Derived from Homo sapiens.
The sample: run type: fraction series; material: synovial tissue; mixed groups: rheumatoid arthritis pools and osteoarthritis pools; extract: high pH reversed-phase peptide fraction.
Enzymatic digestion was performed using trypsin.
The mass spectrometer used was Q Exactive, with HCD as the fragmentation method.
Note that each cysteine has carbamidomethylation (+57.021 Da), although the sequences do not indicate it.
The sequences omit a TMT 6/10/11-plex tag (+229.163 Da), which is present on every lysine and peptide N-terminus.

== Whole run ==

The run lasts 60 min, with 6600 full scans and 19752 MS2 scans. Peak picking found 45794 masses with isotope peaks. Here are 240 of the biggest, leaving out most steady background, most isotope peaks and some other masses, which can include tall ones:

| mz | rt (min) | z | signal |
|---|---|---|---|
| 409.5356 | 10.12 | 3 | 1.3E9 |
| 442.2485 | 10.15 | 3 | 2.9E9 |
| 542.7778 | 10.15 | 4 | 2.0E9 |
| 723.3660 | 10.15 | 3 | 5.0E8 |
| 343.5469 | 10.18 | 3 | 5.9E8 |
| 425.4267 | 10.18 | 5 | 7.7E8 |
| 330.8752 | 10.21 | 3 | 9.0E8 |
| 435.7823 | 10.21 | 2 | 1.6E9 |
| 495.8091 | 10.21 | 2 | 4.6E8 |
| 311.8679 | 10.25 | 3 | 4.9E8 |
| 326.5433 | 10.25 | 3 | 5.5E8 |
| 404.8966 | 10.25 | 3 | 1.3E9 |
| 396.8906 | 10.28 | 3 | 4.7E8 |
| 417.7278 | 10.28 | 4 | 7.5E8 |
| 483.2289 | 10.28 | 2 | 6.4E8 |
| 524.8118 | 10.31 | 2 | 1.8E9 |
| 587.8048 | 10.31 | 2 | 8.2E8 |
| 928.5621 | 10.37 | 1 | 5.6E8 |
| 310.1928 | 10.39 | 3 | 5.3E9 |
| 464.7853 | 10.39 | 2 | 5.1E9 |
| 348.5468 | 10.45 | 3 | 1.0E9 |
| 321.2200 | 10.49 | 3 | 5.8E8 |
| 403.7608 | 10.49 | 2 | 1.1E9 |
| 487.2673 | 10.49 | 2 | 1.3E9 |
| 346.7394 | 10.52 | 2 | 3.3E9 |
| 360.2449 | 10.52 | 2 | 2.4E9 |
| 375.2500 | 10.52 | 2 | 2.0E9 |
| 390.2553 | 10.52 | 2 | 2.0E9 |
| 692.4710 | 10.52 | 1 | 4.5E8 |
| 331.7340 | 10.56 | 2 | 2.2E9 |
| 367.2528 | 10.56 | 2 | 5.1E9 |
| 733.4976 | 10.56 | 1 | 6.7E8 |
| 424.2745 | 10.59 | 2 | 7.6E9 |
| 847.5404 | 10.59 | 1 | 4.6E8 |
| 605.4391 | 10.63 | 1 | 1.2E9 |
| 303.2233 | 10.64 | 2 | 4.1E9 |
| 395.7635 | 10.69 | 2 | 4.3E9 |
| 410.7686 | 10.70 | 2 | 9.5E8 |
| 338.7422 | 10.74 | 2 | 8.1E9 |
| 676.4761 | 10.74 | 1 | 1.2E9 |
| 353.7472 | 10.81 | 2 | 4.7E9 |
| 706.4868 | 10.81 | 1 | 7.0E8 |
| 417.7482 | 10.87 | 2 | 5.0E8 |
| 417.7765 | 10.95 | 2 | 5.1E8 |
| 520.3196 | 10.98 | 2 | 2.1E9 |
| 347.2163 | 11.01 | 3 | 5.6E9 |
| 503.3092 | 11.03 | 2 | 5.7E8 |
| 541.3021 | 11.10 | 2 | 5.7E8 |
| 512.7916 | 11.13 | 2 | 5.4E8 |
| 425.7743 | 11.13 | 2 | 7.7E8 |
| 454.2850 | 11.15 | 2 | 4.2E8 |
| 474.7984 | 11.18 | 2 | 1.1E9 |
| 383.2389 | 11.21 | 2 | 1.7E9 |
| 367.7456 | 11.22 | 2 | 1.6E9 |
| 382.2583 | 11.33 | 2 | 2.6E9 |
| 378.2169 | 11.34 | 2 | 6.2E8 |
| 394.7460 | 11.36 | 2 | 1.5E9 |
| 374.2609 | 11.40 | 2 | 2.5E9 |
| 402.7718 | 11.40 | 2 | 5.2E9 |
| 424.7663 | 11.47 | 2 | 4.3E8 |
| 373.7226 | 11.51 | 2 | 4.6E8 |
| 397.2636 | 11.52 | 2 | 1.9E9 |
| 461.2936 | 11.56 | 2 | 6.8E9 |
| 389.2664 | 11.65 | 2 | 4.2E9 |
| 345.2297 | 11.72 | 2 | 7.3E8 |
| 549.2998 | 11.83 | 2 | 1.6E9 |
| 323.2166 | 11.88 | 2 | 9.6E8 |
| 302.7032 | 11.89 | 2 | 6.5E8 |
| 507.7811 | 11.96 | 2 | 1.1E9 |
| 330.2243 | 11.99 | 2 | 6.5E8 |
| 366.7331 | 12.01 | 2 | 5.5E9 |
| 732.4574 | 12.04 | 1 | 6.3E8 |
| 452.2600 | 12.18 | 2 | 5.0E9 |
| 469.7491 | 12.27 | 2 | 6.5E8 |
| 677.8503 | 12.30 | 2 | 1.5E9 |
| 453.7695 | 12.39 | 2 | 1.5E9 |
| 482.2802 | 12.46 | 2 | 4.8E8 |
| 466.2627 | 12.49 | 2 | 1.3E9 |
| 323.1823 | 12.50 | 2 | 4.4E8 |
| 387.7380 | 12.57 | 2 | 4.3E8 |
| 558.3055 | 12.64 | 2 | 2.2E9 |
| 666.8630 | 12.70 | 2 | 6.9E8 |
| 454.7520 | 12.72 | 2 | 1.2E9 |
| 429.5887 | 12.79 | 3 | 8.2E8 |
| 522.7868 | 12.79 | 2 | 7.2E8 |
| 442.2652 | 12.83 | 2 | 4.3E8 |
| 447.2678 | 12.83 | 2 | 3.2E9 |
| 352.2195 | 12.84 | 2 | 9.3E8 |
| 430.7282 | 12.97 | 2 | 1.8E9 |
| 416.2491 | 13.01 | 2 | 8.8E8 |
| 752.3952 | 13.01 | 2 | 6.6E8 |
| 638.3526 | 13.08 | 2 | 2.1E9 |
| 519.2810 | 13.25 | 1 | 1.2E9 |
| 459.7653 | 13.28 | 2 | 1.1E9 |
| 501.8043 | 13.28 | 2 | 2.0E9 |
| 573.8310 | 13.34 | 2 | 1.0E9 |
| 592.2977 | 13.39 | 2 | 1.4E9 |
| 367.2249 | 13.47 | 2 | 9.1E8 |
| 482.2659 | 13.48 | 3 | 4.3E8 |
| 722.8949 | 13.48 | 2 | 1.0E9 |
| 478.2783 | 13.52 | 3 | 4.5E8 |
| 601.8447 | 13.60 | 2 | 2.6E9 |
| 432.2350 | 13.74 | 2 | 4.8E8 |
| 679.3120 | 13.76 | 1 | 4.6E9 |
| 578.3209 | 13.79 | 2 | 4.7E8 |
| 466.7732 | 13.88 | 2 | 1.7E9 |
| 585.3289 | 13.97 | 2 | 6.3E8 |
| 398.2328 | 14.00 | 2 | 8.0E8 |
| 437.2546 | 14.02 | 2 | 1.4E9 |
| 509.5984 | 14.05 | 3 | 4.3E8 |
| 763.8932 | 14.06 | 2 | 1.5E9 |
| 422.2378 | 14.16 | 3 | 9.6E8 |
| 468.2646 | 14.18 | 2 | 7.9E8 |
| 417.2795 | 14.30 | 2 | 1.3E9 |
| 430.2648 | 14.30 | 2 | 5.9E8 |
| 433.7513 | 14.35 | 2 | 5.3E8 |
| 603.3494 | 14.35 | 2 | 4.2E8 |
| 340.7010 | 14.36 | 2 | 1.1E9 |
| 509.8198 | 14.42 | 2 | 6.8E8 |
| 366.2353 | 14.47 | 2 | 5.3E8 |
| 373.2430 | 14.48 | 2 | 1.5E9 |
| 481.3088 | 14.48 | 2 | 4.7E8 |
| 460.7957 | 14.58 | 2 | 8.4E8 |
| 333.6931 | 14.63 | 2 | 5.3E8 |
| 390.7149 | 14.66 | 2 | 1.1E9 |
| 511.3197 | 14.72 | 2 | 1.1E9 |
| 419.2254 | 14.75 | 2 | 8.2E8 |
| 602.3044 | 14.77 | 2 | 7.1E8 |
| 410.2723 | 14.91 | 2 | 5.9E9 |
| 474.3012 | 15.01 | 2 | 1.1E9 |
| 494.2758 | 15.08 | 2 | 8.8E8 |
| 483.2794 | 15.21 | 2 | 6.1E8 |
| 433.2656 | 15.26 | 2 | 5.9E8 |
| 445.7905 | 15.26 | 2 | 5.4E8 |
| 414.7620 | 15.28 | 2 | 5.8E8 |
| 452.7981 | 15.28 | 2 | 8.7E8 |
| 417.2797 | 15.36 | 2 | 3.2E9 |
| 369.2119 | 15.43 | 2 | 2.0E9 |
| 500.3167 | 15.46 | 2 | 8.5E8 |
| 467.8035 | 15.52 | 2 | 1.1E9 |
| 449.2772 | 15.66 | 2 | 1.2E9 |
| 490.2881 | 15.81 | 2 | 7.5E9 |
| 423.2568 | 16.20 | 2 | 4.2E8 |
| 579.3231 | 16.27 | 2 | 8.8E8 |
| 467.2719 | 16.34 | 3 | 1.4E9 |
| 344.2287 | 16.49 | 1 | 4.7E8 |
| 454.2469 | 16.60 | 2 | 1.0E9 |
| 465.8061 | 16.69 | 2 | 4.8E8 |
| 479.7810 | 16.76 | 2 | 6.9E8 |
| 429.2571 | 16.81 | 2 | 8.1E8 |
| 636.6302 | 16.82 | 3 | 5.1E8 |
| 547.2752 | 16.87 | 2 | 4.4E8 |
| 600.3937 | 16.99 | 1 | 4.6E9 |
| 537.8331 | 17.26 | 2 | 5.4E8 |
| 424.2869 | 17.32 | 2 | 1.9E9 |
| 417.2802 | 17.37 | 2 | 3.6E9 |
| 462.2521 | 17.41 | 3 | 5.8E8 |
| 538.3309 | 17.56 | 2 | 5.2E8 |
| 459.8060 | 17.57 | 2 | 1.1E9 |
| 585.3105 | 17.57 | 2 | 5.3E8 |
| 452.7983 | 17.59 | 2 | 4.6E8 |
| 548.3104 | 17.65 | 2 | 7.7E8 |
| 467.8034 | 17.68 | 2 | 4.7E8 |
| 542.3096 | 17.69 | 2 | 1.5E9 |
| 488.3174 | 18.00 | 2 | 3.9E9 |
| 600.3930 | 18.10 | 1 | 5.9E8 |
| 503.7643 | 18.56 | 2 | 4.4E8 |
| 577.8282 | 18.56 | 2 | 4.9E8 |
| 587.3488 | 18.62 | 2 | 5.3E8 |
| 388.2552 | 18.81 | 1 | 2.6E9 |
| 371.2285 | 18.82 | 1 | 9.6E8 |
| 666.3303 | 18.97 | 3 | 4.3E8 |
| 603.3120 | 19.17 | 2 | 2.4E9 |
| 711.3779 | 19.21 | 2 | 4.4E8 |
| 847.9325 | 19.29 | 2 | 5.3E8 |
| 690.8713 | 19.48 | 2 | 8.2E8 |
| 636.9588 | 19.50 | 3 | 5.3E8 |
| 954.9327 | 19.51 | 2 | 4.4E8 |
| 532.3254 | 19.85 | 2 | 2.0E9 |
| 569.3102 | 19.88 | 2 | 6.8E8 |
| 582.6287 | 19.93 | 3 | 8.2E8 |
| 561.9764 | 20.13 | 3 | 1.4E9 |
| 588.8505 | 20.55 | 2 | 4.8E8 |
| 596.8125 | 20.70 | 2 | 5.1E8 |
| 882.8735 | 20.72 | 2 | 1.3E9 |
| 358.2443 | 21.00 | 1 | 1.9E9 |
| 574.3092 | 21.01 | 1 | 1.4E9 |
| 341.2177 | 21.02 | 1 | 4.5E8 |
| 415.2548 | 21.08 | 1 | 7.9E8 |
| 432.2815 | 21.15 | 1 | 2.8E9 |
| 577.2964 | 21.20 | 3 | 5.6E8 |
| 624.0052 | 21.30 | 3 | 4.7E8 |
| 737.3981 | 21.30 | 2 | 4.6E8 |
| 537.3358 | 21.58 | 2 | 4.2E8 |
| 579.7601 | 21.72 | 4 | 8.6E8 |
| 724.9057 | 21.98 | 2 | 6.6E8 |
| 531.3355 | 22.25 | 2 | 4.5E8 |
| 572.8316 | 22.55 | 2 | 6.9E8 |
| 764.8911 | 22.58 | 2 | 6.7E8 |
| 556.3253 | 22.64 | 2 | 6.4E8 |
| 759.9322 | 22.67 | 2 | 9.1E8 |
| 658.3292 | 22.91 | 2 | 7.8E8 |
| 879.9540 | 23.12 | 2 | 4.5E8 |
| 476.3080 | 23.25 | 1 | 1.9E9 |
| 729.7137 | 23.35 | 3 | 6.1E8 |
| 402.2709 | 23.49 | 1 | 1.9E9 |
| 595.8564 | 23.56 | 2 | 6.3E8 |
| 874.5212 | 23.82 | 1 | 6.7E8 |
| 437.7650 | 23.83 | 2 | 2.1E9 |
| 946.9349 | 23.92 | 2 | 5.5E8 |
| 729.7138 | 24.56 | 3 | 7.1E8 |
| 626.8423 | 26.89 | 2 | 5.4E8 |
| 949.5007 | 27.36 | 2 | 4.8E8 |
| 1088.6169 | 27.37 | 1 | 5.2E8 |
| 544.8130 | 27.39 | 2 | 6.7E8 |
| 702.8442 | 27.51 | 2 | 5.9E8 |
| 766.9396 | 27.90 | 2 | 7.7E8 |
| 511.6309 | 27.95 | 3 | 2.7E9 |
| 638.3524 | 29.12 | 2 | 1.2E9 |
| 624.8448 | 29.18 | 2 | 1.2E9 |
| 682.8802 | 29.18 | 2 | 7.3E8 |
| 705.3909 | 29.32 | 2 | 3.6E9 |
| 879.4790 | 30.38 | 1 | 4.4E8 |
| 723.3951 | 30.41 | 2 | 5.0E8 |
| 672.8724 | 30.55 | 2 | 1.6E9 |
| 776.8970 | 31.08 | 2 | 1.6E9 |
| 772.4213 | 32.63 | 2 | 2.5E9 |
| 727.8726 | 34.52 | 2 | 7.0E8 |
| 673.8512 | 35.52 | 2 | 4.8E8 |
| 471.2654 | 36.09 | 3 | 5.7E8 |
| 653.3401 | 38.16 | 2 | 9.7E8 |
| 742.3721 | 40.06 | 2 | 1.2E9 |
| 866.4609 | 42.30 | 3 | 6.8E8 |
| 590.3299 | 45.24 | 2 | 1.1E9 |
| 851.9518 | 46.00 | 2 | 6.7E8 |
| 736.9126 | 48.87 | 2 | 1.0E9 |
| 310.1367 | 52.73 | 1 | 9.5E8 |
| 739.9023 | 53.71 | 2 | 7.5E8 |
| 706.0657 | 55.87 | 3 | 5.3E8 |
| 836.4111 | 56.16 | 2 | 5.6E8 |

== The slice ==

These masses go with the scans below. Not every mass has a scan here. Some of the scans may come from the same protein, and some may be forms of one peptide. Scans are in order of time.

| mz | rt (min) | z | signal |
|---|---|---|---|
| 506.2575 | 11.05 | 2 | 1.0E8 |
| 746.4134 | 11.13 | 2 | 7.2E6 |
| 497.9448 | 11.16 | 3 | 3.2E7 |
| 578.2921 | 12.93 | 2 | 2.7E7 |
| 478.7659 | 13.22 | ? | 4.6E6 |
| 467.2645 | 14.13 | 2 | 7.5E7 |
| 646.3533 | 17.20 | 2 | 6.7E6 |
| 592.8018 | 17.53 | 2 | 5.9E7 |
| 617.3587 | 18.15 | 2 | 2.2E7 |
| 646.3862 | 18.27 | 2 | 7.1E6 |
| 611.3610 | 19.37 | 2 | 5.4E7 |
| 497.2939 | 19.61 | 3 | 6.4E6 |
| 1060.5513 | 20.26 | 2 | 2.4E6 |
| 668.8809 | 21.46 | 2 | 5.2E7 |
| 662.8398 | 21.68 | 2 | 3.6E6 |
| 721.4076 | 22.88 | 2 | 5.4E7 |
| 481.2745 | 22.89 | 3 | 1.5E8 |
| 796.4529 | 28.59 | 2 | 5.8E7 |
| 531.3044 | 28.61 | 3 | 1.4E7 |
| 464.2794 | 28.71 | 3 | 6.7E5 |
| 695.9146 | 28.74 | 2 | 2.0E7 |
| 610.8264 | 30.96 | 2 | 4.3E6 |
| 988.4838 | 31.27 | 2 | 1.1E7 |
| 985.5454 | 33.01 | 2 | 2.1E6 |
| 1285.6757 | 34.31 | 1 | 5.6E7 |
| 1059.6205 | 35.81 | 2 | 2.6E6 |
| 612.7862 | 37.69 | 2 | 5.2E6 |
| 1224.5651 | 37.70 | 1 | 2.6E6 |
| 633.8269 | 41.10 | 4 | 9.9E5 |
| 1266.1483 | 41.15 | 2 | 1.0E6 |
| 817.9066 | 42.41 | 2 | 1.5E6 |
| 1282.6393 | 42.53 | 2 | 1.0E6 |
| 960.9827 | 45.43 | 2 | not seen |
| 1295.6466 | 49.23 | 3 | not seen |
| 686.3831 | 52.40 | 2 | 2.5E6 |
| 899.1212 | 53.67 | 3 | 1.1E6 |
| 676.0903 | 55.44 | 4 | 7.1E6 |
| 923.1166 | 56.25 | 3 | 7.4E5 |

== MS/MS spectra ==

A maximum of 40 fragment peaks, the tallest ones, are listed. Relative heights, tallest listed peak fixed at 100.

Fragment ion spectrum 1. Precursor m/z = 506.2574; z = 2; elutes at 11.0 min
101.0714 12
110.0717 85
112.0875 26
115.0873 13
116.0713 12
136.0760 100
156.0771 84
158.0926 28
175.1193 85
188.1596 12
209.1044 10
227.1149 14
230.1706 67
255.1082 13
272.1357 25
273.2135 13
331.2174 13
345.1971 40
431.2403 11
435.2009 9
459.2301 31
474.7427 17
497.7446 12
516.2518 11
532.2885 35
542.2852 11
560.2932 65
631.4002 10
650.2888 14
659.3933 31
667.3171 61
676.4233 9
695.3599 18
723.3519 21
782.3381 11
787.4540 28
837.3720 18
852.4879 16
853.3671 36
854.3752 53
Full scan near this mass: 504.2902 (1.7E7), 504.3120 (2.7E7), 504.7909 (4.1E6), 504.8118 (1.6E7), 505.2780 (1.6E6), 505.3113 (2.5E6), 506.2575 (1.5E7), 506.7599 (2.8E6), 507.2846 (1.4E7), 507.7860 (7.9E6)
Call: SQDYGGR
Confidence: 30%
Alternative assignments: anything else (70%)
Source protein: Potassium channel subfamily K member 9 (KCNK9, Q9NPC2), if the peptide is right
Peak assignments: y1 at 175.1193; b3 at 560.2932; b4 at 723.3519; y1-NH3 at 158.0926; y3-NH3 at 272.1357; y4-NH3 at 435.2009; b3-H2O at 542.2852; a3 at 532.2885; a4 at 695.3599; prec-NH3++ at 497.7446; imm Q at 101.0714; imm R-NH3 at 112.0875; imm Y at 136.0760; intact tag at 230.1706

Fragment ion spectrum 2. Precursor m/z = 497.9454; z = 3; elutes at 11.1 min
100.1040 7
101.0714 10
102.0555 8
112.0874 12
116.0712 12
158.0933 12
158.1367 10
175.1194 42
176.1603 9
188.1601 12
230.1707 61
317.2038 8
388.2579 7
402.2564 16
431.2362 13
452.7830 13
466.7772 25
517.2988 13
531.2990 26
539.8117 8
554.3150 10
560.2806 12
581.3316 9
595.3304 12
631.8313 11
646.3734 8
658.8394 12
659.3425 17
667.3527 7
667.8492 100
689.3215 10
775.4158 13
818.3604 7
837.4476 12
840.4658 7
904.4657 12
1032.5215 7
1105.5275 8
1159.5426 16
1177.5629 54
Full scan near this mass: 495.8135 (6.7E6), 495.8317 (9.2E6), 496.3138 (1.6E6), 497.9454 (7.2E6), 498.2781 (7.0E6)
Call: SKEEEQQR
Confidence: 99%
Source protein: Myosin-2 (MYH2, Q9UKX2)
Peak assignments: y1 at 175.1194; y3 at 431.2362; y4 at 560.2806; y5 at 689.3215; y6 at 818.3604; b1 at 317.2038; b3++ at 402.2564; b4++ at 466.7772; b5++ at 531.2990; b6++ at 595.3304; y1-NH3 at 158.0933; imm Q at 101.0714; imm E at 102.0555; imm R-NH3 at 112.0874; intact tag at 230.1707

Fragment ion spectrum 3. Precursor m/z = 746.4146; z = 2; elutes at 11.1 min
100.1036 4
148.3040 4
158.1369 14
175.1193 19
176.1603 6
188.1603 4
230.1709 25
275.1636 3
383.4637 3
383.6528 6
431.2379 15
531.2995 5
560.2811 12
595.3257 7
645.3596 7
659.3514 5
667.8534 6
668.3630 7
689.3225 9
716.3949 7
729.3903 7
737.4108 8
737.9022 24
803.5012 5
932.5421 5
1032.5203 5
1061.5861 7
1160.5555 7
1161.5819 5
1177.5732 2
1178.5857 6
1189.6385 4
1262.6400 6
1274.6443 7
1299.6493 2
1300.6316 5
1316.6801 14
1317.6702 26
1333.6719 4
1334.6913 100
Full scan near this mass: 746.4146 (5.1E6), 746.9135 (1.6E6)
Same neutral mass as scan 2, at another charge and at about the same time. Shared peaks include that scan's b5++, b6++, y1, y3, y4 and y5.
Call: SKEEEQQR
Confidence: 99%
Source protein: Myosin-2 (MYH2, Q9UKX2)
Peak assignments: y1 at 175.1193; y3 at 431.2379; y4 at 560.2811; y5 at 689.3225; b3 at 803.5012; b4 at 932.5421; b5 at 1061.5861; b5++ at 531.2995; b6 at 1189.6385; b6++ at 595.3257; b7++ at 659.3514; prec-H2O++ at 737.4108; prec-NH3++ at 737.9022; intact tag at 230.1709

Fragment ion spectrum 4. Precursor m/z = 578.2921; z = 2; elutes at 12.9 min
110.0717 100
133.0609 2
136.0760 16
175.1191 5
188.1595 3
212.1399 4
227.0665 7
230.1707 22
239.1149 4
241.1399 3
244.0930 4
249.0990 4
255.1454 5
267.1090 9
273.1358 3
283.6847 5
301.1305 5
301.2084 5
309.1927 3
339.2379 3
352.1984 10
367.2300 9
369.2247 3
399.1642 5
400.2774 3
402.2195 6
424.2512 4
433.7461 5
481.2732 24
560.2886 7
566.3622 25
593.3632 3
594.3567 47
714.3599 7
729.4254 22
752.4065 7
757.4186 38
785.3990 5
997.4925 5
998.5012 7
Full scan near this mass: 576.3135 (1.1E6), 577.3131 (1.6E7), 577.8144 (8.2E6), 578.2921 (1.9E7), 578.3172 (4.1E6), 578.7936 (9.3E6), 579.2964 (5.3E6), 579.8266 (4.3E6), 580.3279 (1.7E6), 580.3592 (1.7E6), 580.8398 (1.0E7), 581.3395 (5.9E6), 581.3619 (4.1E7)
Call: no peptide assigned
Seems to contain ions of: GDASPGAPPR/2 at m/z 577.31, with y1 at 175.1191; y3 at 369.2247; b2 at 402.2195; b4 at 560.2886; b6 at 714.3599; y8 at 752.4065; b7 at 785.3990

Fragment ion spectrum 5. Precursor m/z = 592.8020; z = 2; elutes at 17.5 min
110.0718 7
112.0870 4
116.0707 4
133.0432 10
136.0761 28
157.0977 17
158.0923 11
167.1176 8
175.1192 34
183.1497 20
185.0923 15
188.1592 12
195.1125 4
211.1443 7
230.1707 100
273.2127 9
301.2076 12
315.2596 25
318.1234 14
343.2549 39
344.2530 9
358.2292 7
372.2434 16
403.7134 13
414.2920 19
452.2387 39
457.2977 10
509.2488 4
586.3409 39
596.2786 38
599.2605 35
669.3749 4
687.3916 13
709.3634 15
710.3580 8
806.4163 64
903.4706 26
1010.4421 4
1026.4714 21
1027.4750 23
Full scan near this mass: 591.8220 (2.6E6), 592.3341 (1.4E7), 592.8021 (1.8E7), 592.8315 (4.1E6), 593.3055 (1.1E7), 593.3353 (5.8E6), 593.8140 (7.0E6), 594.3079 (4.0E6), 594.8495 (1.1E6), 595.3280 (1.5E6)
Call: AAVDTYCR
Confidence: 99%
Source protein: HLA class II histocompatibility antigen, DRB1 beta chain (HLA-DRB1, P01911) (or a close relative)
Peak assignments: y1 at 175.1192; y4 at 599.2605; b1 at 301.2076; b2 at 372.2434; b4 at 586.3409; b5 at 687.3916; y1-NH3 at 158.0923; y2-NH3 at 318.1234; b5-H2O at 669.3749; a1 at 273.2127; a2 at 344.2530; imm R-NH3 at 112.0870; imm C(cam) at 133.0432; imm Y at 136.0761; intact tag at 230.1707

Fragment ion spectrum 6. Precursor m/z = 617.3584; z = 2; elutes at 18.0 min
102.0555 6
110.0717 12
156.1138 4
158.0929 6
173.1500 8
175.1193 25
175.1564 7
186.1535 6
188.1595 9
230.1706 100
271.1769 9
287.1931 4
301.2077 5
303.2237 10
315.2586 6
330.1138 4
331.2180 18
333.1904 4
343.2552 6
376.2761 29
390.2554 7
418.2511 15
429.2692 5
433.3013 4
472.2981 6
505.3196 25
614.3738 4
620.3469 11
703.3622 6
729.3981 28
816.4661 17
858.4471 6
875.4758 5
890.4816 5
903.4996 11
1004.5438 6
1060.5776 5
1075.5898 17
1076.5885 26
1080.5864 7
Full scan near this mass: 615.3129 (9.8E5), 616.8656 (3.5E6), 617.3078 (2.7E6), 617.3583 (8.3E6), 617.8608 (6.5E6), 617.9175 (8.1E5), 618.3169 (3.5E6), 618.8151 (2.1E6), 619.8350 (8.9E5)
Call: TSPVDEK
Confidence: 99%
Source protein: Angiotensinogen (AGT, P01019)
Peak assignments: y1 at 376.2761; y2 at 505.3196; y3 at 620.3469; y5 at 816.4661; y6 at 903.4996; b1 at 331.2180; b2 at 418.2511; b4 at 614.3738; b5 at 729.3981; b6 at 858.4471; a1 at 303.2237; a2 at 390.2554; imm E at 102.0555; intact tag at 230.1706

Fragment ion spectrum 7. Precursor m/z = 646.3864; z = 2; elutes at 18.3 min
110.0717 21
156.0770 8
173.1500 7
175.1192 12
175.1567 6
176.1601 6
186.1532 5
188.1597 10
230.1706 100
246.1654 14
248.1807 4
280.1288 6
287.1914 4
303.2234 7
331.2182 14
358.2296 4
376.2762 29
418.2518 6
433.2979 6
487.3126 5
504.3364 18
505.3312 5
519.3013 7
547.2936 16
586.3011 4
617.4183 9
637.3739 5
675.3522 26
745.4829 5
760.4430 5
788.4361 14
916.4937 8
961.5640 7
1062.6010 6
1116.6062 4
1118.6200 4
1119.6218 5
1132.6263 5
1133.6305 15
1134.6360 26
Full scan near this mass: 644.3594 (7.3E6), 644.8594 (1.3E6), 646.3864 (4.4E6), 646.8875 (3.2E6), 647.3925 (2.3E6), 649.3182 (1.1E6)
Call: TSQEGALK
Confidence: 40%
Alternative assignments: anything else (60%)
Source protein: Myb/SANT-like DNA-binding domain-containing protein 3 (MSANTD3, Q96H12), if the peptide is right
Peak assignments: y1 at 376.2762; y4 at 617.4183; b1 at 331.2182; b2 at 418.2518; b4 at 675.3522; b7 at 916.4937; a1 at 303.2234; prec-H2O++ at 637.3739; intact tag at 230.1706

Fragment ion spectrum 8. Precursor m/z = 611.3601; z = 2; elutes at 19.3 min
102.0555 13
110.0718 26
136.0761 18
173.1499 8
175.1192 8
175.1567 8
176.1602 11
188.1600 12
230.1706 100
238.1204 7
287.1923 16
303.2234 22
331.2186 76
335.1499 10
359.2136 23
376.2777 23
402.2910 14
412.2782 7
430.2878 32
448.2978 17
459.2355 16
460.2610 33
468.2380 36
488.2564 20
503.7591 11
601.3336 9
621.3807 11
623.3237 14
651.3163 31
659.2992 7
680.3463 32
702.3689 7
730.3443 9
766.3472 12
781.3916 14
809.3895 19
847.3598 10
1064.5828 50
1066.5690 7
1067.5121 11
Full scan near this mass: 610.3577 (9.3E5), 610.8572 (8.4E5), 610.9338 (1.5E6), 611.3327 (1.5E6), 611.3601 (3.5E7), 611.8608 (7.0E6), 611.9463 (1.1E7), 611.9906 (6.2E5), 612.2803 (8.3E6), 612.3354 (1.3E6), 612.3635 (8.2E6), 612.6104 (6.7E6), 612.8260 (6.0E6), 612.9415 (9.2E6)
Call: EEITSGK
Confidence: 95%
Source protein: Myosin-2 (MYH2, Q9UKX2)
Peak assignments: y1 at 376.2777; y4 at 621.3807; b1 at 359.2136; b2 at 488.2564; b3 at 601.3336; a1 at 331.2186; a2 at 460.2610; imm E at 102.0555; intact tag at 230.1706

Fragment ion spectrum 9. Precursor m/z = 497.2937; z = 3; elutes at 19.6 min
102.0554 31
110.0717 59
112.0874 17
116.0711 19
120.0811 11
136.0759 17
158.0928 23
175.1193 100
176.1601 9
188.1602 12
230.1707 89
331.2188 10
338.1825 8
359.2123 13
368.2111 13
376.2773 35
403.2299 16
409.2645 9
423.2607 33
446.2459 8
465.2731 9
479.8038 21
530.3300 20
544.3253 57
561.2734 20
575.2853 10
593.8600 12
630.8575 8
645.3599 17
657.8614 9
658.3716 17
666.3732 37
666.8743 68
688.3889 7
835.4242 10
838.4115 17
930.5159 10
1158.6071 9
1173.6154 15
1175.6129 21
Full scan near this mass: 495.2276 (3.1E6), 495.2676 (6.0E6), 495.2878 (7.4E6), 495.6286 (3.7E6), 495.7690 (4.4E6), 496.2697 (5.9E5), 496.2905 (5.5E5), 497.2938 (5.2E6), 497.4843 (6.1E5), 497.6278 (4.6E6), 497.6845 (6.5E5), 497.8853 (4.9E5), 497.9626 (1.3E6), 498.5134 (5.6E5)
Call: EKEIEVER
Confidence: 99%
Source protein: Guanylate-binding protein 1 (GBP1, P32455)
Peak assignments: y1 at 175.1193; y3 at 403.2299; y5 at 645.3599; b1 at 359.2123; b3++ at 423.2607; b4++ at 479.8038; b5++ at 544.3253; b6++ at 593.8600; y1-NH3 at 158.0928; a1 at 331.2188; imm E at 102.0554; imm R-NH3 at 112.0874; intact tag at 230.1707

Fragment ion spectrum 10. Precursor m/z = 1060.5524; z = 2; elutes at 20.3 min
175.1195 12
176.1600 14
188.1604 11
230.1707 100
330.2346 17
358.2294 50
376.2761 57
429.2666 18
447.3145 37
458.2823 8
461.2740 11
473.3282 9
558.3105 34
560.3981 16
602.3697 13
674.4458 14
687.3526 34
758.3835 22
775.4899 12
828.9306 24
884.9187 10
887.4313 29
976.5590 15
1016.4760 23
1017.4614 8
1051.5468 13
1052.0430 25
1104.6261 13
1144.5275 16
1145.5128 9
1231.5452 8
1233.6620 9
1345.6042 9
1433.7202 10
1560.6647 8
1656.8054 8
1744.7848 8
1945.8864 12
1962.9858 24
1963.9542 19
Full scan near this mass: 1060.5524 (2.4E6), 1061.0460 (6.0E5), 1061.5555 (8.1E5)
Call: QAEEAEEQSNTNLAK
Confidence: 99%
Source protein: Myosin-2 (MYH2, Q9UKX2)
Peak assignments: y1 at 376.2761; y2 at 447.3145; y3 at 560.3981; y4 at 674.4458; y5 at 775.4899; y7 at 976.5590; y8 at 1104.6261; y9 at 1233.6620; b1 at 358.2294; b2 at 429.2666; b3 at 558.3105; b4 at 687.3526; b5 at 758.3835; b6 at 887.4313; b7 at 1016.4760; b8 at 1144.5275; b10 at 1345.6042; a1 at 330.2346; prec-H2O++ at 1051.5468; prec-NH3++ at 1052.0430; intact tag at 230.1707

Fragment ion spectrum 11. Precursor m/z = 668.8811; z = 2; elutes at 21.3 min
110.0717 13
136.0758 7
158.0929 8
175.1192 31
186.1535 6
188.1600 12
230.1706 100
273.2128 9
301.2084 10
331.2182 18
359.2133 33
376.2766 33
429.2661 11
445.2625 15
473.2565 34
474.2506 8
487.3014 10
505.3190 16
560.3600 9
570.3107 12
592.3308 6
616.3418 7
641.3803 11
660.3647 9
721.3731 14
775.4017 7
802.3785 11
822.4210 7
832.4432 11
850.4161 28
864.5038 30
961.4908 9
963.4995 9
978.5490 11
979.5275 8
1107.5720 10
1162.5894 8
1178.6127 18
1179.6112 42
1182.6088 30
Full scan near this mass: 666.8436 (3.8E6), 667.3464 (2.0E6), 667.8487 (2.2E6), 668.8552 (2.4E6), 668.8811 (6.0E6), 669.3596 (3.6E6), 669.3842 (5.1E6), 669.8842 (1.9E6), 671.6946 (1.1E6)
Call: ENPVYEK
Confidence: 95%
Source protein: Large ribosomal subunit protein uL18 (RPL5, P46777)
Peak assignments: y1 at 376.2766; y2 at 505.3190; y5 at 864.5038; y6 at 978.5490; b1 at 359.2133; b2 at 473.2565; b3 at 570.3107; b5 at 832.4432; b6 at 961.4908; a1 at 331.2182; a2 at 445.2625; prec-NH3++ at 660.3647; imm Y at 136.0758; intact tag at 230.1706

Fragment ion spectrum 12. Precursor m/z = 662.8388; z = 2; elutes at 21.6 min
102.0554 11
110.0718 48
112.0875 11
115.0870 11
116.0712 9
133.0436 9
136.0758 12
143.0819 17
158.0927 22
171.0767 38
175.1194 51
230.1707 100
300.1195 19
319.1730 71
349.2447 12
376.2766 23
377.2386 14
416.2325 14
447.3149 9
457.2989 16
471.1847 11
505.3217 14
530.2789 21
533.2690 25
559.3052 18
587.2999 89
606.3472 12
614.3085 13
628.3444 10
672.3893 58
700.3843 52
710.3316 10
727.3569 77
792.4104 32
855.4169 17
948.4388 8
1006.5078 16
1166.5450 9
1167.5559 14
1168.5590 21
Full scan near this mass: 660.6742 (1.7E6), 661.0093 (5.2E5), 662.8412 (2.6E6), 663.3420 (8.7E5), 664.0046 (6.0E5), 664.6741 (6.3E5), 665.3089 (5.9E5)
Call: FTQADVDSGR
Confidence: 99%
Source protein: Chondroitin sulfate proteoglycan 4 (CSPG4, Q6UVK1)
Peak assignments: y1 at 175.1194; y3 at 319.1730; y5 at 533.2690; y9 at 948.4388; b1 at 377.2386; b3 at 606.3472; b5 at 792.4104; b7 at 1006.5078; y1-NH3 at 158.0927; a1 at 349.2447; imm R-NH3 at 112.0875; intact tag at 230.1707

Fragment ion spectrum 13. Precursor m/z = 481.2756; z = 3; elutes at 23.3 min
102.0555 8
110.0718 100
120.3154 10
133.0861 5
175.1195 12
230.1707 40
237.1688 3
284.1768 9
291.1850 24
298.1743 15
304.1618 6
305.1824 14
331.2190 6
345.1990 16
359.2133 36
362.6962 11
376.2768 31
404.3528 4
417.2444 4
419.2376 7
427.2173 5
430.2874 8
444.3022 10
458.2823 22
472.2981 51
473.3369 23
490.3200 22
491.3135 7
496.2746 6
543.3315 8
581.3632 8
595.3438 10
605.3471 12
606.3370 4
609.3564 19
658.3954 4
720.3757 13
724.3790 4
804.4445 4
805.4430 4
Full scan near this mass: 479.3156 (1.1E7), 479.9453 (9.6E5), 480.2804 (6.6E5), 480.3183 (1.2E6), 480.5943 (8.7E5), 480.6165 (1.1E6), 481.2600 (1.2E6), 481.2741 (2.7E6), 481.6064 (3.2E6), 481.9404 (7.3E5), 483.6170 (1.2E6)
Call: EHVDLENK
Confidence: 95%
Source protein: DBF4-type zinc finger-containing protein 2 (ZDBF2, Q9HCK1)
Peak assignments: y1 at 376.2768; y2 at 490.3200; b1 at 359.2133; b2 at 496.2746; b3 at 595.3438; b3++ at 298.1743; b5-H2O at 805.4430; a1 at 331.2190; imm E at 102.0555; imm H at 110.0718; intact tag at 230.1707

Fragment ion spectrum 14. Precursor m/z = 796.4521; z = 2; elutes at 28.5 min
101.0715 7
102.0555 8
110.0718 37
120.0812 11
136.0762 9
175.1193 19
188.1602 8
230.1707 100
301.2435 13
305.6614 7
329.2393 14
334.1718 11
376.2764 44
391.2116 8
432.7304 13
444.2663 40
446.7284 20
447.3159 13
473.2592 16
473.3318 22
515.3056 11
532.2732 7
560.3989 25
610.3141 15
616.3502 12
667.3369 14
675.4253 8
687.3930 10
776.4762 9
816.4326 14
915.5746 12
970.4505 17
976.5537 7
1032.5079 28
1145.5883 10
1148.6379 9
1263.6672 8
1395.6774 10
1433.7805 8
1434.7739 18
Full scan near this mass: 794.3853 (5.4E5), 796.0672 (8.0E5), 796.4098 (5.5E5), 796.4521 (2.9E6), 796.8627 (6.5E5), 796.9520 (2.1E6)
Call: VDATAETDLAK
Confidence: 99%
Source protein: Protein disulfide-isomerase A4 (PDIA4, P13667)
Peak assignments: y1 at 376.2764; y2 at 447.3159; y3 at 560.3989; y4 at 675.4253; y5 at 776.4762; y7 at 976.5537; y9 at 1148.6379; y10 at 1263.6672; b1 at 329.2393; b2 at 444.2663; b3 at 515.3056; b4 at 616.3502; b5 at 687.3930; b6 at 816.4326; b8 at 1032.5079; b9 at 1145.5883; a1 at 301.2435; imm E at 102.0555; intact tag at 230.1707

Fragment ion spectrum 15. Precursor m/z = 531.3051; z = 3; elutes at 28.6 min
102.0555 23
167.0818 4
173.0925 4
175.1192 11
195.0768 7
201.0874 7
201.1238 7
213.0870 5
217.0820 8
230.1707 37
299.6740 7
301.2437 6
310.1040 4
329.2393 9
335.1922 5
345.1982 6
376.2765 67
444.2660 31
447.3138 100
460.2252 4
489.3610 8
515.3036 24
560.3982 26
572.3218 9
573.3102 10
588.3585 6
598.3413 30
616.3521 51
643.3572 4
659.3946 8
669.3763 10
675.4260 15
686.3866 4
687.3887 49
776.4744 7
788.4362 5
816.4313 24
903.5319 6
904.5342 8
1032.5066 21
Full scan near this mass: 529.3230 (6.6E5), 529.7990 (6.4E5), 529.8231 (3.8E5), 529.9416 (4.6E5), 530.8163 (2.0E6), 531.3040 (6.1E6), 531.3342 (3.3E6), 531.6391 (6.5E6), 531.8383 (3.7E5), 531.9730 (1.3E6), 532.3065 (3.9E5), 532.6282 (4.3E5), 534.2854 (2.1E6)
The same neutral mass as scan 14, in a different charge state and at about the same time. Recurring here: scan 14's b5, b6, b8, y1, y2, y3, y4 and y5.
Call: VDATAETDLAK
Confidence: 99%
Source protein: Protein disulfide-isomerase A4 (PDIA4, P13667)
Peak assignments: y1 at 376.2765; y2 at 447.3138; y3 at 560.3982; y4 at 675.4260; y5 at 776.4744; b1 at 329.2393; b2 at 444.2660; b3 at 515.3036; b4 at 616.3521; b5 at 687.3887; b6 at 816.4313; b8 at 1032.5066; b4-H2O at 598.3413; b5-H2O at 669.3763; a1 at 301.2437; a4 at 588.3585; a5 at 659.3946; a6 at 788.4362; int. AT at 173.0925; int. AE at 201.0874; int. TD at 217.0820; imm E at 102.0555; intact tag at 230.1707

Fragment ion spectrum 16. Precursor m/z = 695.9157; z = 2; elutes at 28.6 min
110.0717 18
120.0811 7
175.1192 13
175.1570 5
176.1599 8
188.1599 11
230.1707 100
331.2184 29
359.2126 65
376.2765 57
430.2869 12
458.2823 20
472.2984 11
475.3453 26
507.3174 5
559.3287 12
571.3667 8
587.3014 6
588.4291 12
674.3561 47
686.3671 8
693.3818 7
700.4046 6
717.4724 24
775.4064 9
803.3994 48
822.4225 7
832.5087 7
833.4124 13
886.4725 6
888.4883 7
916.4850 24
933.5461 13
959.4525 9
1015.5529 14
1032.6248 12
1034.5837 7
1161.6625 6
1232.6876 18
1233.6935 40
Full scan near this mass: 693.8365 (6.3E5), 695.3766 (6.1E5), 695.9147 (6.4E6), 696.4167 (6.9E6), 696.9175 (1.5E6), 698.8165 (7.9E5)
Call: EVTDEIVK
Confidence: 99%
Source protein: Tryptophan--tRNA ligase, cytoplasmic (WARS1, P23381)
Peak assignments: y1 at 376.2765; y2 at 475.3453; y3 at 588.4291; y4 at 717.4724; y6 at 933.5461; y7 at 1032.6248; b1 at 359.2126; b2 at 458.2823; b3 at 559.3287; b4 at 674.3561; b5 at 803.3994; b6 at 916.4850; b7 at 1015.5529; a1 at 331.2184; a2 at 430.2869; a5 at 775.4064; a6 at 888.4883; intact tag at 230.1707

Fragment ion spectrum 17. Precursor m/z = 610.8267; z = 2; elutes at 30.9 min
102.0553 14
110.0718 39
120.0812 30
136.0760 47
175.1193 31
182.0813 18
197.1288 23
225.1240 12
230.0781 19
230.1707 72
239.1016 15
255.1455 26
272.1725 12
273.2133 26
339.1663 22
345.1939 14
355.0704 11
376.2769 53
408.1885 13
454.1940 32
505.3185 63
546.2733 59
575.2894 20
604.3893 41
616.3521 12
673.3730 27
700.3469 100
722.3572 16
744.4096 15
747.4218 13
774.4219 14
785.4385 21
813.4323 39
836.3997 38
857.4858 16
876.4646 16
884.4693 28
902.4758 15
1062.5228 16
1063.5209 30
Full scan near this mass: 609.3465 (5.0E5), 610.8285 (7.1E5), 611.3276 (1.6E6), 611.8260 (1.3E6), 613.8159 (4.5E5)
Call: DETFNLPR
Confidence: 99%
Source protein: Guanylate-binding protein 1 (GBP1, P32455)
Peak assignments: y1 at 175.1193; y2 at 272.1725; y6 at 747.4218; y7 at 876.4646; b1 at 345.1939; b3 at 575.2894; b4 at 722.3572; b5 at 836.3997; y2-NH3 at 255.1455; imm E at 102.0553; imm F at 120.0812; intact tag at 230.1707

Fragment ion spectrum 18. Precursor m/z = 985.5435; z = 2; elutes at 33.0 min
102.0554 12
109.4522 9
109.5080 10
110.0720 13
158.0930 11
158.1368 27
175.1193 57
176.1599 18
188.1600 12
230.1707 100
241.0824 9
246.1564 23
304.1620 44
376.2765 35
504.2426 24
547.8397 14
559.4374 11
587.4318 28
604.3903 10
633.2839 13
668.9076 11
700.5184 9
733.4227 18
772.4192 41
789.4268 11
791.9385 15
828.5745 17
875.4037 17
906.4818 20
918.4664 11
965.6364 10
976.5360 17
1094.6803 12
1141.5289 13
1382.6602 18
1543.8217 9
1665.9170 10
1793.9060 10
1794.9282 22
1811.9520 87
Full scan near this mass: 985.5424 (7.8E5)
Call: KLQHELEEAEER isolated at M+1
Confidence: 99%
Source protein: Myosin-2 (MYH2, Q9UKX2) (or a close relative)
Peak assignments: y1 at 175.1193; y2 at 304.1620; y4 at 504.2426; y5 at 633.2839; y7 at 875.4037; y9 at 1141.5289; y11 at 1382.6602; b1 at 587.4318; b2 at 700.5184; b3 at 828.5745; b4 at 965.6364; b5 at 1094.6803; b6++ at 604.3903; b7++ at 668.9076; b8++ at 733.4227; b10 at 1665.9170; y1-NH3 at 158.0930; a1 at 559.4374; prec-NH3++ at 976.5360; imm E at 102.0554; imm H at 110.0720; intact tag at 230.1707

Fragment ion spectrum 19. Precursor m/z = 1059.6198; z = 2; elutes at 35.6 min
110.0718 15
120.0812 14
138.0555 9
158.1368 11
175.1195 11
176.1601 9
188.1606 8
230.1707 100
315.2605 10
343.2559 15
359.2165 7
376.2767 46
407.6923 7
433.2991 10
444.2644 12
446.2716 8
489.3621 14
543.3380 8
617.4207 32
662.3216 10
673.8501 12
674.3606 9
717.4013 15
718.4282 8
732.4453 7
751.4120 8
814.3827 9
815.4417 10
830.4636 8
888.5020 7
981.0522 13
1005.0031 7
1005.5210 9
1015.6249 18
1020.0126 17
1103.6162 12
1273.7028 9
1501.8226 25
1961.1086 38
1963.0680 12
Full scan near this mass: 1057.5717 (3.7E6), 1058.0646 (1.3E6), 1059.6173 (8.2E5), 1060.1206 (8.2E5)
Call: IAEKDEEIDQLK
Confidence: 50%
Alternative assignments: IAEKDEELDQLK (50%)
These differ only by I and L, which have the same mass.
Source protein: Myosin-2 (MYH2, Q9UKX2) (or a close relative)
Peak assignments, assuming the first: y1 at 376.2767; y2 at 489.3621; y3 at 617.4207; y4 at 732.4453; y7 at 1103.6162; y11++ at 888.5020; b1 at 343.2559; b3 at 543.3380; b5 at 1015.6249; b7 at 1273.7028; b9 at 1501.8226; b9++ at 751.4120; b10++ at 815.4417; a1 at 315.2605; intact tag at 230.1707

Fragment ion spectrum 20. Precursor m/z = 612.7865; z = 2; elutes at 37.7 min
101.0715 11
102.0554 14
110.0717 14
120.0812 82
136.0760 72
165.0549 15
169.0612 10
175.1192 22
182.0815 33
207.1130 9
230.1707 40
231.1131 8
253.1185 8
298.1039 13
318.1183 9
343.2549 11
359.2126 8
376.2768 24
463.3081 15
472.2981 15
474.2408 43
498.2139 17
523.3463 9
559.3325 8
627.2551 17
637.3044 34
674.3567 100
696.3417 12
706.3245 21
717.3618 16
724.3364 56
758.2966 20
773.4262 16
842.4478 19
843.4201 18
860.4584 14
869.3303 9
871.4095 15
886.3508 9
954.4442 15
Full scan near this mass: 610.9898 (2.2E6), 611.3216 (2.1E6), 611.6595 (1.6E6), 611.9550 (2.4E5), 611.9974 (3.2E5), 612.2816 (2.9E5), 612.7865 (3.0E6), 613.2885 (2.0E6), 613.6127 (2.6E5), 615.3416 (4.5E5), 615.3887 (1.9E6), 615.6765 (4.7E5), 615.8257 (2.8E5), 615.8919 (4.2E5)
Call: EDYSFTAY
Confidence: 99%
Source protein: ATP-dependent DNA helicase Q1 (RECQL, P46063)
Peak assignments: y1 at 182.0815; y2 at 253.1185; b1 at 359.2126; b2 at 474.2408; b3 at 637.3044; b4 at 724.3364; b5 at 871.4095; b4-H2O at 706.3245; b6-H2O at 954.4442; a4 at 696.3417; imm E at 102.0554; imm F at 120.0812; imm Y at 136.0760; intact tag at 230.1707

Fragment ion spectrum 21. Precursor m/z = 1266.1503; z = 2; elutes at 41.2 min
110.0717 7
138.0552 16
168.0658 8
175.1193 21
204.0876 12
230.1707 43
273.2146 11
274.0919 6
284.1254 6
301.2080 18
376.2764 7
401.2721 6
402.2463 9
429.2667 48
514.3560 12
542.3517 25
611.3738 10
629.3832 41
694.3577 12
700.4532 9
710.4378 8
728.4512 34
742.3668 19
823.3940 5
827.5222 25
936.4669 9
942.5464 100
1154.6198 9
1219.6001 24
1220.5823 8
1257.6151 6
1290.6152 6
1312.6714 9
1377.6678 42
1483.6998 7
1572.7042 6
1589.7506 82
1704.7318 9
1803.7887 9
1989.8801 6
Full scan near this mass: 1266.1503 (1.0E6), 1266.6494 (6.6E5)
Call: AQLSVVDPDSAPGEIEYEVQR
Confidence: 99%
Source protein: Chondroitin sulfate proteoglycan 4 (CSPG4, Q6UVK1)
Peak assignments: y1 at 175.1193; y3 at 402.2463; y5 at 694.3577; y6 at 823.3940; y10 at 1219.6001; y12 at 1377.6678; y14 at 1589.7506; b1 at 301.2080; b2 at 429.2667; b3 at 542.3517; b4 at 629.3832; b5 at 728.4512; b6 at 827.5222; b7 at 942.5464; b9 at 1154.6198; y14-NH3 at 1572.7042; b4-H2O at 611.3738; b5-H2O at 710.4378; a1 at 273.2146; a2 at 401.2721; a3 at 514.3560; a5 at 700.4532; int. PGE at 284.1254; intact tag at 230.1707

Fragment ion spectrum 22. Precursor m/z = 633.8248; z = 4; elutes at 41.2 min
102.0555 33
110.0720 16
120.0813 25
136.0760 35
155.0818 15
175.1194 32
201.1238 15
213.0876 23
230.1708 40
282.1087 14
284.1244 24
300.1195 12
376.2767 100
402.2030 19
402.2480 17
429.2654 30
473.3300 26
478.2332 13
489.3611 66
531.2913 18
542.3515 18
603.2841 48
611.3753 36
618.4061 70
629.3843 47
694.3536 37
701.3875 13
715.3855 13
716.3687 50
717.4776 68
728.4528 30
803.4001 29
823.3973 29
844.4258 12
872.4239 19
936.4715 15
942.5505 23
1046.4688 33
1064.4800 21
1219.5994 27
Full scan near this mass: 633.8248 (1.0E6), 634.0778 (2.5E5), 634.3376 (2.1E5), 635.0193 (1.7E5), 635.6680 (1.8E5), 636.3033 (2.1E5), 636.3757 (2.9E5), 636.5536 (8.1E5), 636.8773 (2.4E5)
Call: AQLSVVDPDSAPGEIEYEVQR isolated at M+1
Confidence: 99%
Source protein: Chondroitin sulfate proteoglycan 4 (CSPG4, Q6UVK1)
Peak assignments: y1 at 175.1194; y3 at 402.2480; y4 at 531.2913; y5 at 694.3536; y6 at 823.3973; y10 at 1219.5994; b2 at 429.2654; b3 at 542.3515; b4 at 629.3843; b5 at 728.4528; b7 at 942.5505; b4-H2O at 611.3753; int. PDS-H2O at 282.1087; int. PGE at 284.1244; int. PDS at 300.1195; imm E at 102.0555; imm Y at 136.0760; intact tag at 230.1708

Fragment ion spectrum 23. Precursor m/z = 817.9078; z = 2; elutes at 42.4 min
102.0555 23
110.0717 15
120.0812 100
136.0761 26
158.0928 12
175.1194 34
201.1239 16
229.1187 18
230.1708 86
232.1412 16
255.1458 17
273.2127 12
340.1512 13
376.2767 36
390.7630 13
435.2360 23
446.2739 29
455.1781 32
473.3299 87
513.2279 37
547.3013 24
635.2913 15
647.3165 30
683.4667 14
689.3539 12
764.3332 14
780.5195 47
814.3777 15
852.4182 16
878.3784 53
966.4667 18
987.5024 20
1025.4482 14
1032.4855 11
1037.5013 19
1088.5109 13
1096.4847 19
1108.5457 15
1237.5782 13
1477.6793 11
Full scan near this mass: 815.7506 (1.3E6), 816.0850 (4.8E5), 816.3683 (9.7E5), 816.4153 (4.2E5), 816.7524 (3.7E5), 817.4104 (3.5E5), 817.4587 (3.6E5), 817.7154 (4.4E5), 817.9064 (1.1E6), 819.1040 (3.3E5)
Call: WGLEEEDFQPR
Confidence: 60%
Alternative assignments: anything else (40%)
Source protein: Endoplasmic reticulum protein SC65 (P3H4, Q92791), if the peptide is right
Peak assignments: y1 at 175.1194; y4 at 547.3013; b7 at 1088.5109; y1-NH3 at 158.0928; y2-NH3 at 255.1458; imm E at 102.0555; imm F at 120.0812; intact tag at 230.1708

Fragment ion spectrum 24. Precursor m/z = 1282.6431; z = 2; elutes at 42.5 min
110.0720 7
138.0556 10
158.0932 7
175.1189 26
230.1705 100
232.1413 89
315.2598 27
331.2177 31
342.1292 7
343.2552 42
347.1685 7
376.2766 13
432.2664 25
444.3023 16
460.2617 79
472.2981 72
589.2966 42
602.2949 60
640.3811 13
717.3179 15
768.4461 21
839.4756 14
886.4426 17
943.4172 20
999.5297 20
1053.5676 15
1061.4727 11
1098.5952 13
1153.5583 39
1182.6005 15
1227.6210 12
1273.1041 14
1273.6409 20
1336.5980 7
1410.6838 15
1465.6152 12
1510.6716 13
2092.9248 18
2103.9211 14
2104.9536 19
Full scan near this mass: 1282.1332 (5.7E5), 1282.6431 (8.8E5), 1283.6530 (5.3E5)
Call: TEPGGSQLVEQFTQQDLEDGR isolated at M+1
Confidence: 90%
Source protein: Chondroitin sulfate proteoglycan 4 (CSPG4, Q6UVK1)
Peak assignments: y1 at 175.1189; y2 at 232.1413; y3 at 347.1685; y5 at 589.2966; y9 at 1061.4727; y11 at 1336.5980; b1 at 331.2177; b2 at 460.2617; b7 at 886.4426; b8 at 999.5297; b9 at 1098.5952; b10 at 1227.6210; y1-NH3 at 158.0932; y8-NH3 at 943.4172; a2 at 432.2664; prec-H2O++ at 1273.1041; intact tag at 230.1705

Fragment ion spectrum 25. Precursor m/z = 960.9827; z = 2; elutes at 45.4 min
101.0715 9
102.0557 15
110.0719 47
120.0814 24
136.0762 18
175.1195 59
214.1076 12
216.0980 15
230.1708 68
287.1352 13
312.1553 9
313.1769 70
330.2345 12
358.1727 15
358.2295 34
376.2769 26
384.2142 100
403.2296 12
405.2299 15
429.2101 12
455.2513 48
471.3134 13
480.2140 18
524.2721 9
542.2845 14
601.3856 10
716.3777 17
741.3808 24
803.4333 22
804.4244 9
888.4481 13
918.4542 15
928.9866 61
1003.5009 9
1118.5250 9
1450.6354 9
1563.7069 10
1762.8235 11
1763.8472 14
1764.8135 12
Call: QISQMADDTVAELDR
Confidence: 90%
Source protein: Ribosome-recycling factor, mitochondrial (MRRF, Q96E11)
Peak assignments: y1 at 175.1195; y3 at 403.2296; y7 at 803.4333; y8 at 918.4542; y13 at 1450.6354; y14 at 1563.7069; b1 at 358.2295; b2 at 471.3134; b7 at 1003.5009; b8 at 1118.5250; a1 at 330.2345; imm Q at 101.0715; imm E at 102.0557; intact tag at 230.1708

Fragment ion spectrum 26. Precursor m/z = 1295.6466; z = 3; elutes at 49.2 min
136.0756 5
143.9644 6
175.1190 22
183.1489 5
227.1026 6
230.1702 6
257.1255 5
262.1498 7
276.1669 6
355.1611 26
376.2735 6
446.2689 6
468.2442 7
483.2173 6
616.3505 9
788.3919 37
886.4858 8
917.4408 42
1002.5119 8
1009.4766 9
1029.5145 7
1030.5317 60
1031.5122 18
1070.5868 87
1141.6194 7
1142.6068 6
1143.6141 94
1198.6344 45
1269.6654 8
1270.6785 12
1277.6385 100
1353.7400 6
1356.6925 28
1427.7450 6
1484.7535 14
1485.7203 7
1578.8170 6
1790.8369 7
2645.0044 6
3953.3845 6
Call: EGSLGDELLPLGYSEPEQQEGASAGAPSPTLELASR
Confidence: 90%
Source protein: BTB/POZ domain-containing protein KCTD12 (KCTD12, Q96CX2)
Peak assignments: y1 at 175.1190; y2 at 262.1498; y4 at 446.2689; y8 at 886.4858; y10 at 1070.5868; y11 at 1141.6194; y12 at 1198.6344; y13 at 1269.6654; y14 at 1356.6925; y15 at 1427.7450; y16 at 1484.7535; b4 at 616.3505; b6 at 788.3919; b7 at 917.4408; b8 at 1030.5317; b9 at 1143.6141; b11 at 1353.7400; int. EP at 227.1026; int. QQ at 257.1255; int. PEQ at 355.1611; int. PEQQ at 483.2173; imm Y at 136.0756; intact tag at 230.1702

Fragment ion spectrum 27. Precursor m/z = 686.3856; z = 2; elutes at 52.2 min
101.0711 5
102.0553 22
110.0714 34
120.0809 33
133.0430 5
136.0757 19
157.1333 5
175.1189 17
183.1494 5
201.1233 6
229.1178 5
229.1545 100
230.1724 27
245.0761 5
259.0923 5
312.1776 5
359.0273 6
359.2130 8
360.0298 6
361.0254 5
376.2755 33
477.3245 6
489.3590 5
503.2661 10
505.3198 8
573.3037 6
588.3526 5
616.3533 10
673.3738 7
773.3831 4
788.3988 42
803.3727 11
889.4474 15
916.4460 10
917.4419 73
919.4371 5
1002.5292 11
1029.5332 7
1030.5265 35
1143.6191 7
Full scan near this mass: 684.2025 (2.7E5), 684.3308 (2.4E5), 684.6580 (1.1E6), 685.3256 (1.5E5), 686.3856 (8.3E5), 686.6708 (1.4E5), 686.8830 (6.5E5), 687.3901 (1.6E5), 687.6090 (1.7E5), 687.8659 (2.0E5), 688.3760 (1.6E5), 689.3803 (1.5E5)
Compared with scan 26, the neutral mass is about 2513.16 Da lighter. The peaks in common include scan 26's b4, b6, b7, b8 and b9.
Call: EGSLGDELLPL
Confidence: 99%
Source protein: BTB/POZ domain-containing protein KCTD12 (KCTD12, Q96CX2)
Peak assignments: y2 at 229.1545; b1 at 359.2130; b3 at 503.2661; b4 at 616.3533; b5 at 673.3738; b6 at 788.3988; b7 at 917.4419; b8 at 1030.5265; b9 at 1143.6191; a4 at 588.3526; a7 at 889.4474; a8 at 1002.5292; int. SL at 201.1233; int. DE at 245.0761; imm E at 102.0553; intact tag at 230.1724

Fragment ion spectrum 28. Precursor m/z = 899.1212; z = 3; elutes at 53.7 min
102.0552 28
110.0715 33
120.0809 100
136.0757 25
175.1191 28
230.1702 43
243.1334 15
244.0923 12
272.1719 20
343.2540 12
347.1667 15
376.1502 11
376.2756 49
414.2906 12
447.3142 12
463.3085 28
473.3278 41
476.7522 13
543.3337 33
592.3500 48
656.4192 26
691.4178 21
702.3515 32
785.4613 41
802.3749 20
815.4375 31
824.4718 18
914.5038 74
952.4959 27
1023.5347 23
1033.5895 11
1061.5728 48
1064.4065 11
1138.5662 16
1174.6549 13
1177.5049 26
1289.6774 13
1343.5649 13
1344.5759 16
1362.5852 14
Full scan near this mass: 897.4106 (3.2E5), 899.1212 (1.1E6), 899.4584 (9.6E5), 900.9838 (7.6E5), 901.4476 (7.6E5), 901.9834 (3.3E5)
Call: none found

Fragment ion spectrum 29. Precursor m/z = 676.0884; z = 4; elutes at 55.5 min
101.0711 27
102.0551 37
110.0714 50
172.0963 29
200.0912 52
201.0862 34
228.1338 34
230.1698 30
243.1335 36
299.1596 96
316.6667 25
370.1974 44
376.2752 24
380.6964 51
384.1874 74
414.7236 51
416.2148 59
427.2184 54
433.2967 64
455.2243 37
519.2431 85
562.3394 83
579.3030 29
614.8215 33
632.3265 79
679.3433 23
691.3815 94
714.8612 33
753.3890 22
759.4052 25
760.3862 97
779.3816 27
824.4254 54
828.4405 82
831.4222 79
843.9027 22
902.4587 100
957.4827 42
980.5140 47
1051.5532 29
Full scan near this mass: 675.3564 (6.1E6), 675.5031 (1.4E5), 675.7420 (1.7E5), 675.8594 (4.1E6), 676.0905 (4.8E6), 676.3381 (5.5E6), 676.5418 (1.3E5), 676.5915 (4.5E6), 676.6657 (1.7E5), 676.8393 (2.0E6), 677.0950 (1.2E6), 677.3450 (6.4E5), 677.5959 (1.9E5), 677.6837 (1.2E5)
Call: CELQAALEEAEASLEHEEGK
Confidence: 50%
Alternative assignments: CEIQAALEEAEASLEHEEGK (50%)
These differ only by I and L, which have the same mass.
Source protein: Myosin-2 (MYH2, Q9UKX2) (or a close relative)
Peak assignments, assuming the first: y1 at 376.2752; y2 at 433.2967; y3 at 562.3394; y4 at 691.3815; y5 at 828.4405; y5++ at 414.7236; y6 at 957.4827; y8++ at 579.3030; y9++ at 614.8215; y10++ at 679.3433; y11++ at 714.8612; y12++ at 779.3816; y13++ at 843.9027; b2 at 519.2431; b3 at 632.3265; b4 at 760.3862; b5 at 831.4222; b6 at 902.4587; int. EA at 201.0862; int. EL at 243.1335; imm Q at 101.0711; imm E at 102.0551; imm H at 110.0714; intact tag at 230.1698

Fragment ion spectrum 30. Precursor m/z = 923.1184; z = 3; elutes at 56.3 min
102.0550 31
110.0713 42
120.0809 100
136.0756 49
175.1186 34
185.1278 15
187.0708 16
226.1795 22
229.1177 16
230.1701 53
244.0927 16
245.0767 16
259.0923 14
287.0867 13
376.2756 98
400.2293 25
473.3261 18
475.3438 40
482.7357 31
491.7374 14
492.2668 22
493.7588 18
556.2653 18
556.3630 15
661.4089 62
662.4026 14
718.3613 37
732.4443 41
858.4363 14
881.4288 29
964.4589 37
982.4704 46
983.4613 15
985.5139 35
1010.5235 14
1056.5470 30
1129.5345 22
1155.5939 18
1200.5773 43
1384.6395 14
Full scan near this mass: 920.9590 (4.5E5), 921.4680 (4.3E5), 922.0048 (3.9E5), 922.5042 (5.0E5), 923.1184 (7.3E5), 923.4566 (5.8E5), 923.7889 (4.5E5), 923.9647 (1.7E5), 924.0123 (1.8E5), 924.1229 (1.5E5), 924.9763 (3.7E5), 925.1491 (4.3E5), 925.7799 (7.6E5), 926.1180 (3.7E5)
Call: DFPEYTFAIADEEDYAGEVK
Confidence: 99%
Source protein: Protein disulfide-isomerase A4 (PDIA4, P13667)
Peak assignments: y1 at 376.2756; y2 at 475.3438; y4 at 661.4089; y5 at 732.4443; b2 at 492.2668; b4 at 718.3613; b5 at 881.4288; b6 at 982.4704; b7 at 1129.5345; b8 at 1200.5773; b6-H2O at 964.4589; int. AI at 185.1278; int. AD at 187.0708; int. EV at 229.1177; int. DE at 245.0767; int. EE at 259.0923; imm E at 102.0550; imm F at 120.0809; imm Y at 136.0756; intact tag at 230.1701

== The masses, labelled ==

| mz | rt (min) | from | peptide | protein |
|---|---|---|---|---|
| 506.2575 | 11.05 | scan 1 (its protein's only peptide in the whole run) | SQDYGGR (only a guess) | KCNK9, if the peptide is right (rests on one peptide) |
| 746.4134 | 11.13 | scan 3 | SKEEEQQR | MYH2 |
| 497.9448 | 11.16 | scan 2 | SKEEEQQR | MYH2 |
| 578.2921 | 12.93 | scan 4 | unassigned | - |
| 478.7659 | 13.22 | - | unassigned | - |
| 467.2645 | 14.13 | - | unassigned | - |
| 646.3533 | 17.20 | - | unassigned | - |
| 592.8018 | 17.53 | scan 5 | AAVDTYCR | HLA-DRB1 (or a close relative) |
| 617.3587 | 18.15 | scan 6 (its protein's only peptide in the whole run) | TSPVDEK | AGT (rests on one peptide) |
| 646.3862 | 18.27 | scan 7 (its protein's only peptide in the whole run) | TSQEGALK (only a guess) | MSANTD3, if the peptide is right (rests on one peptide) |
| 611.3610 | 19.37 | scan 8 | EEITSGK | MYH2 |
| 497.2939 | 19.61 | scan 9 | EKEIEVER | GBP1 |
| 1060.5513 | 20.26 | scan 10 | QAEEAEEQSNTNLAK | MYH2 |
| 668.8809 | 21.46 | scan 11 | ENPVYEK | RPL5 |
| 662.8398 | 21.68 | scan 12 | FTQADVDSGR | CSPG4 |
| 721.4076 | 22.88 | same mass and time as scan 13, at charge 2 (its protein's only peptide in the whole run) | EHVDLENK | ZDBF2 (rests on one peptide) |
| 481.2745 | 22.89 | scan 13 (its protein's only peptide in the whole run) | EHVDLENK | ZDBF2 (rests on one peptide) |
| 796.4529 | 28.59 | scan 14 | VDATAETDLAK | PDIA4 |
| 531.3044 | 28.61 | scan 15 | VDATAETDLAK | PDIA4 |
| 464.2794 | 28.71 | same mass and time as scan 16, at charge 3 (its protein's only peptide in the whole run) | EVTDEIVK | WARS1 (rests on one peptide) |
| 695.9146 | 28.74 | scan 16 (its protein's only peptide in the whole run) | EVTDEIVK | WARS1 (rests on one peptide) |
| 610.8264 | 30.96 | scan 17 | DETFNLPR | GBP1 |
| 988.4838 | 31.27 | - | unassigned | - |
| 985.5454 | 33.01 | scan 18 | KLQHELEEAEER isolated at M+1 | MYH2 (or a close relative) |
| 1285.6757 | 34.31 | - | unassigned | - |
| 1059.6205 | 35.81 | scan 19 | IAEKDEEIDQLK (I or L uncertain) | MYH2 (or a close relative) |
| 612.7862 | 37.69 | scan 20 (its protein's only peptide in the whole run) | EDYSFTAY | RECQL (rests on one peptide) |
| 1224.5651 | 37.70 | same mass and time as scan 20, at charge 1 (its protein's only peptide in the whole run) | EDYSFTAY | RECQL (rests on one peptide) |
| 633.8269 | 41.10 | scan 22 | AQLSVVDPDSAPGEIEYEVQR isolated at M+1 | CSPG4 |
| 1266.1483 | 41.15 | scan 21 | AQLSVVDPDSAPGEIEYEVQR | CSPG4 |
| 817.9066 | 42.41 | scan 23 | WGLEEEDFQPR (uncertain) | P3H4, if the peptide is right |
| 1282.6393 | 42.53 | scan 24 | TEPGGSQLVEQFTQQDLEDGR isolated at M+1 | CSPG4 |
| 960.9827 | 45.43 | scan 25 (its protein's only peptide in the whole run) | QISQMADDTVAELDR | MRRF (rests on one peptide) |
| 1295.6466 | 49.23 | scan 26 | EGSLGDELLPLGYSEPEQQEGASAGAPSPTLELASR | KCTD12 |
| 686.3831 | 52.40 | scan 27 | EGSLGDELLPL | KCTD12 |
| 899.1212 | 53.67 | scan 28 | unassigned | - |
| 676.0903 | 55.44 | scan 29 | CELQAALEEAEASLEHEEGK (I or L uncertain) | MYH2 (or a close relative) |
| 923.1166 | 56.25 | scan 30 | DFPEYTFAIADEEDYAGEVK | PDIA4 |

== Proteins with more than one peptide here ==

- Scans 2, 3, 8, 10, 18, 19 and 29: 6 peptides of Myosin-2 (MYH2, Q9UKX2). These scans cover residues 208-214, 1267-1274, 1544-1563, 1582-1593, 1887-1901 and 1904-1915 of its 1941 residues. 3 of the peptides could also come from a close relative.
- Scans 9 and 17: 2 peptides of Guanylate-binding protein 1 (GBP1, P32455). These scans cover residues 216-223 and 486-493 of its 592 residues.
- Scans 12, 21, 22 and 24: 3 peptides of Chondroitin sulfate proteoglycan 4 (CSPG4, Q6UVK1). These scans cover residues 1854-1874, 1894-1903 and 2102-2122 of its 2322 residues.
- Scans 14, 15 and 30: 2 peptides of Protein disulfide-isomerase A4 (PDIA4, P13667). These scans cover residues 235-245 and 444-463 of its 645 residues.
- Scans 26 and 27: 2 peptides of BTB/POZ domain-containing protein KCTD12 (KCTD12, Q96CX2). These scans cover residues 149-184 of its 325 residues.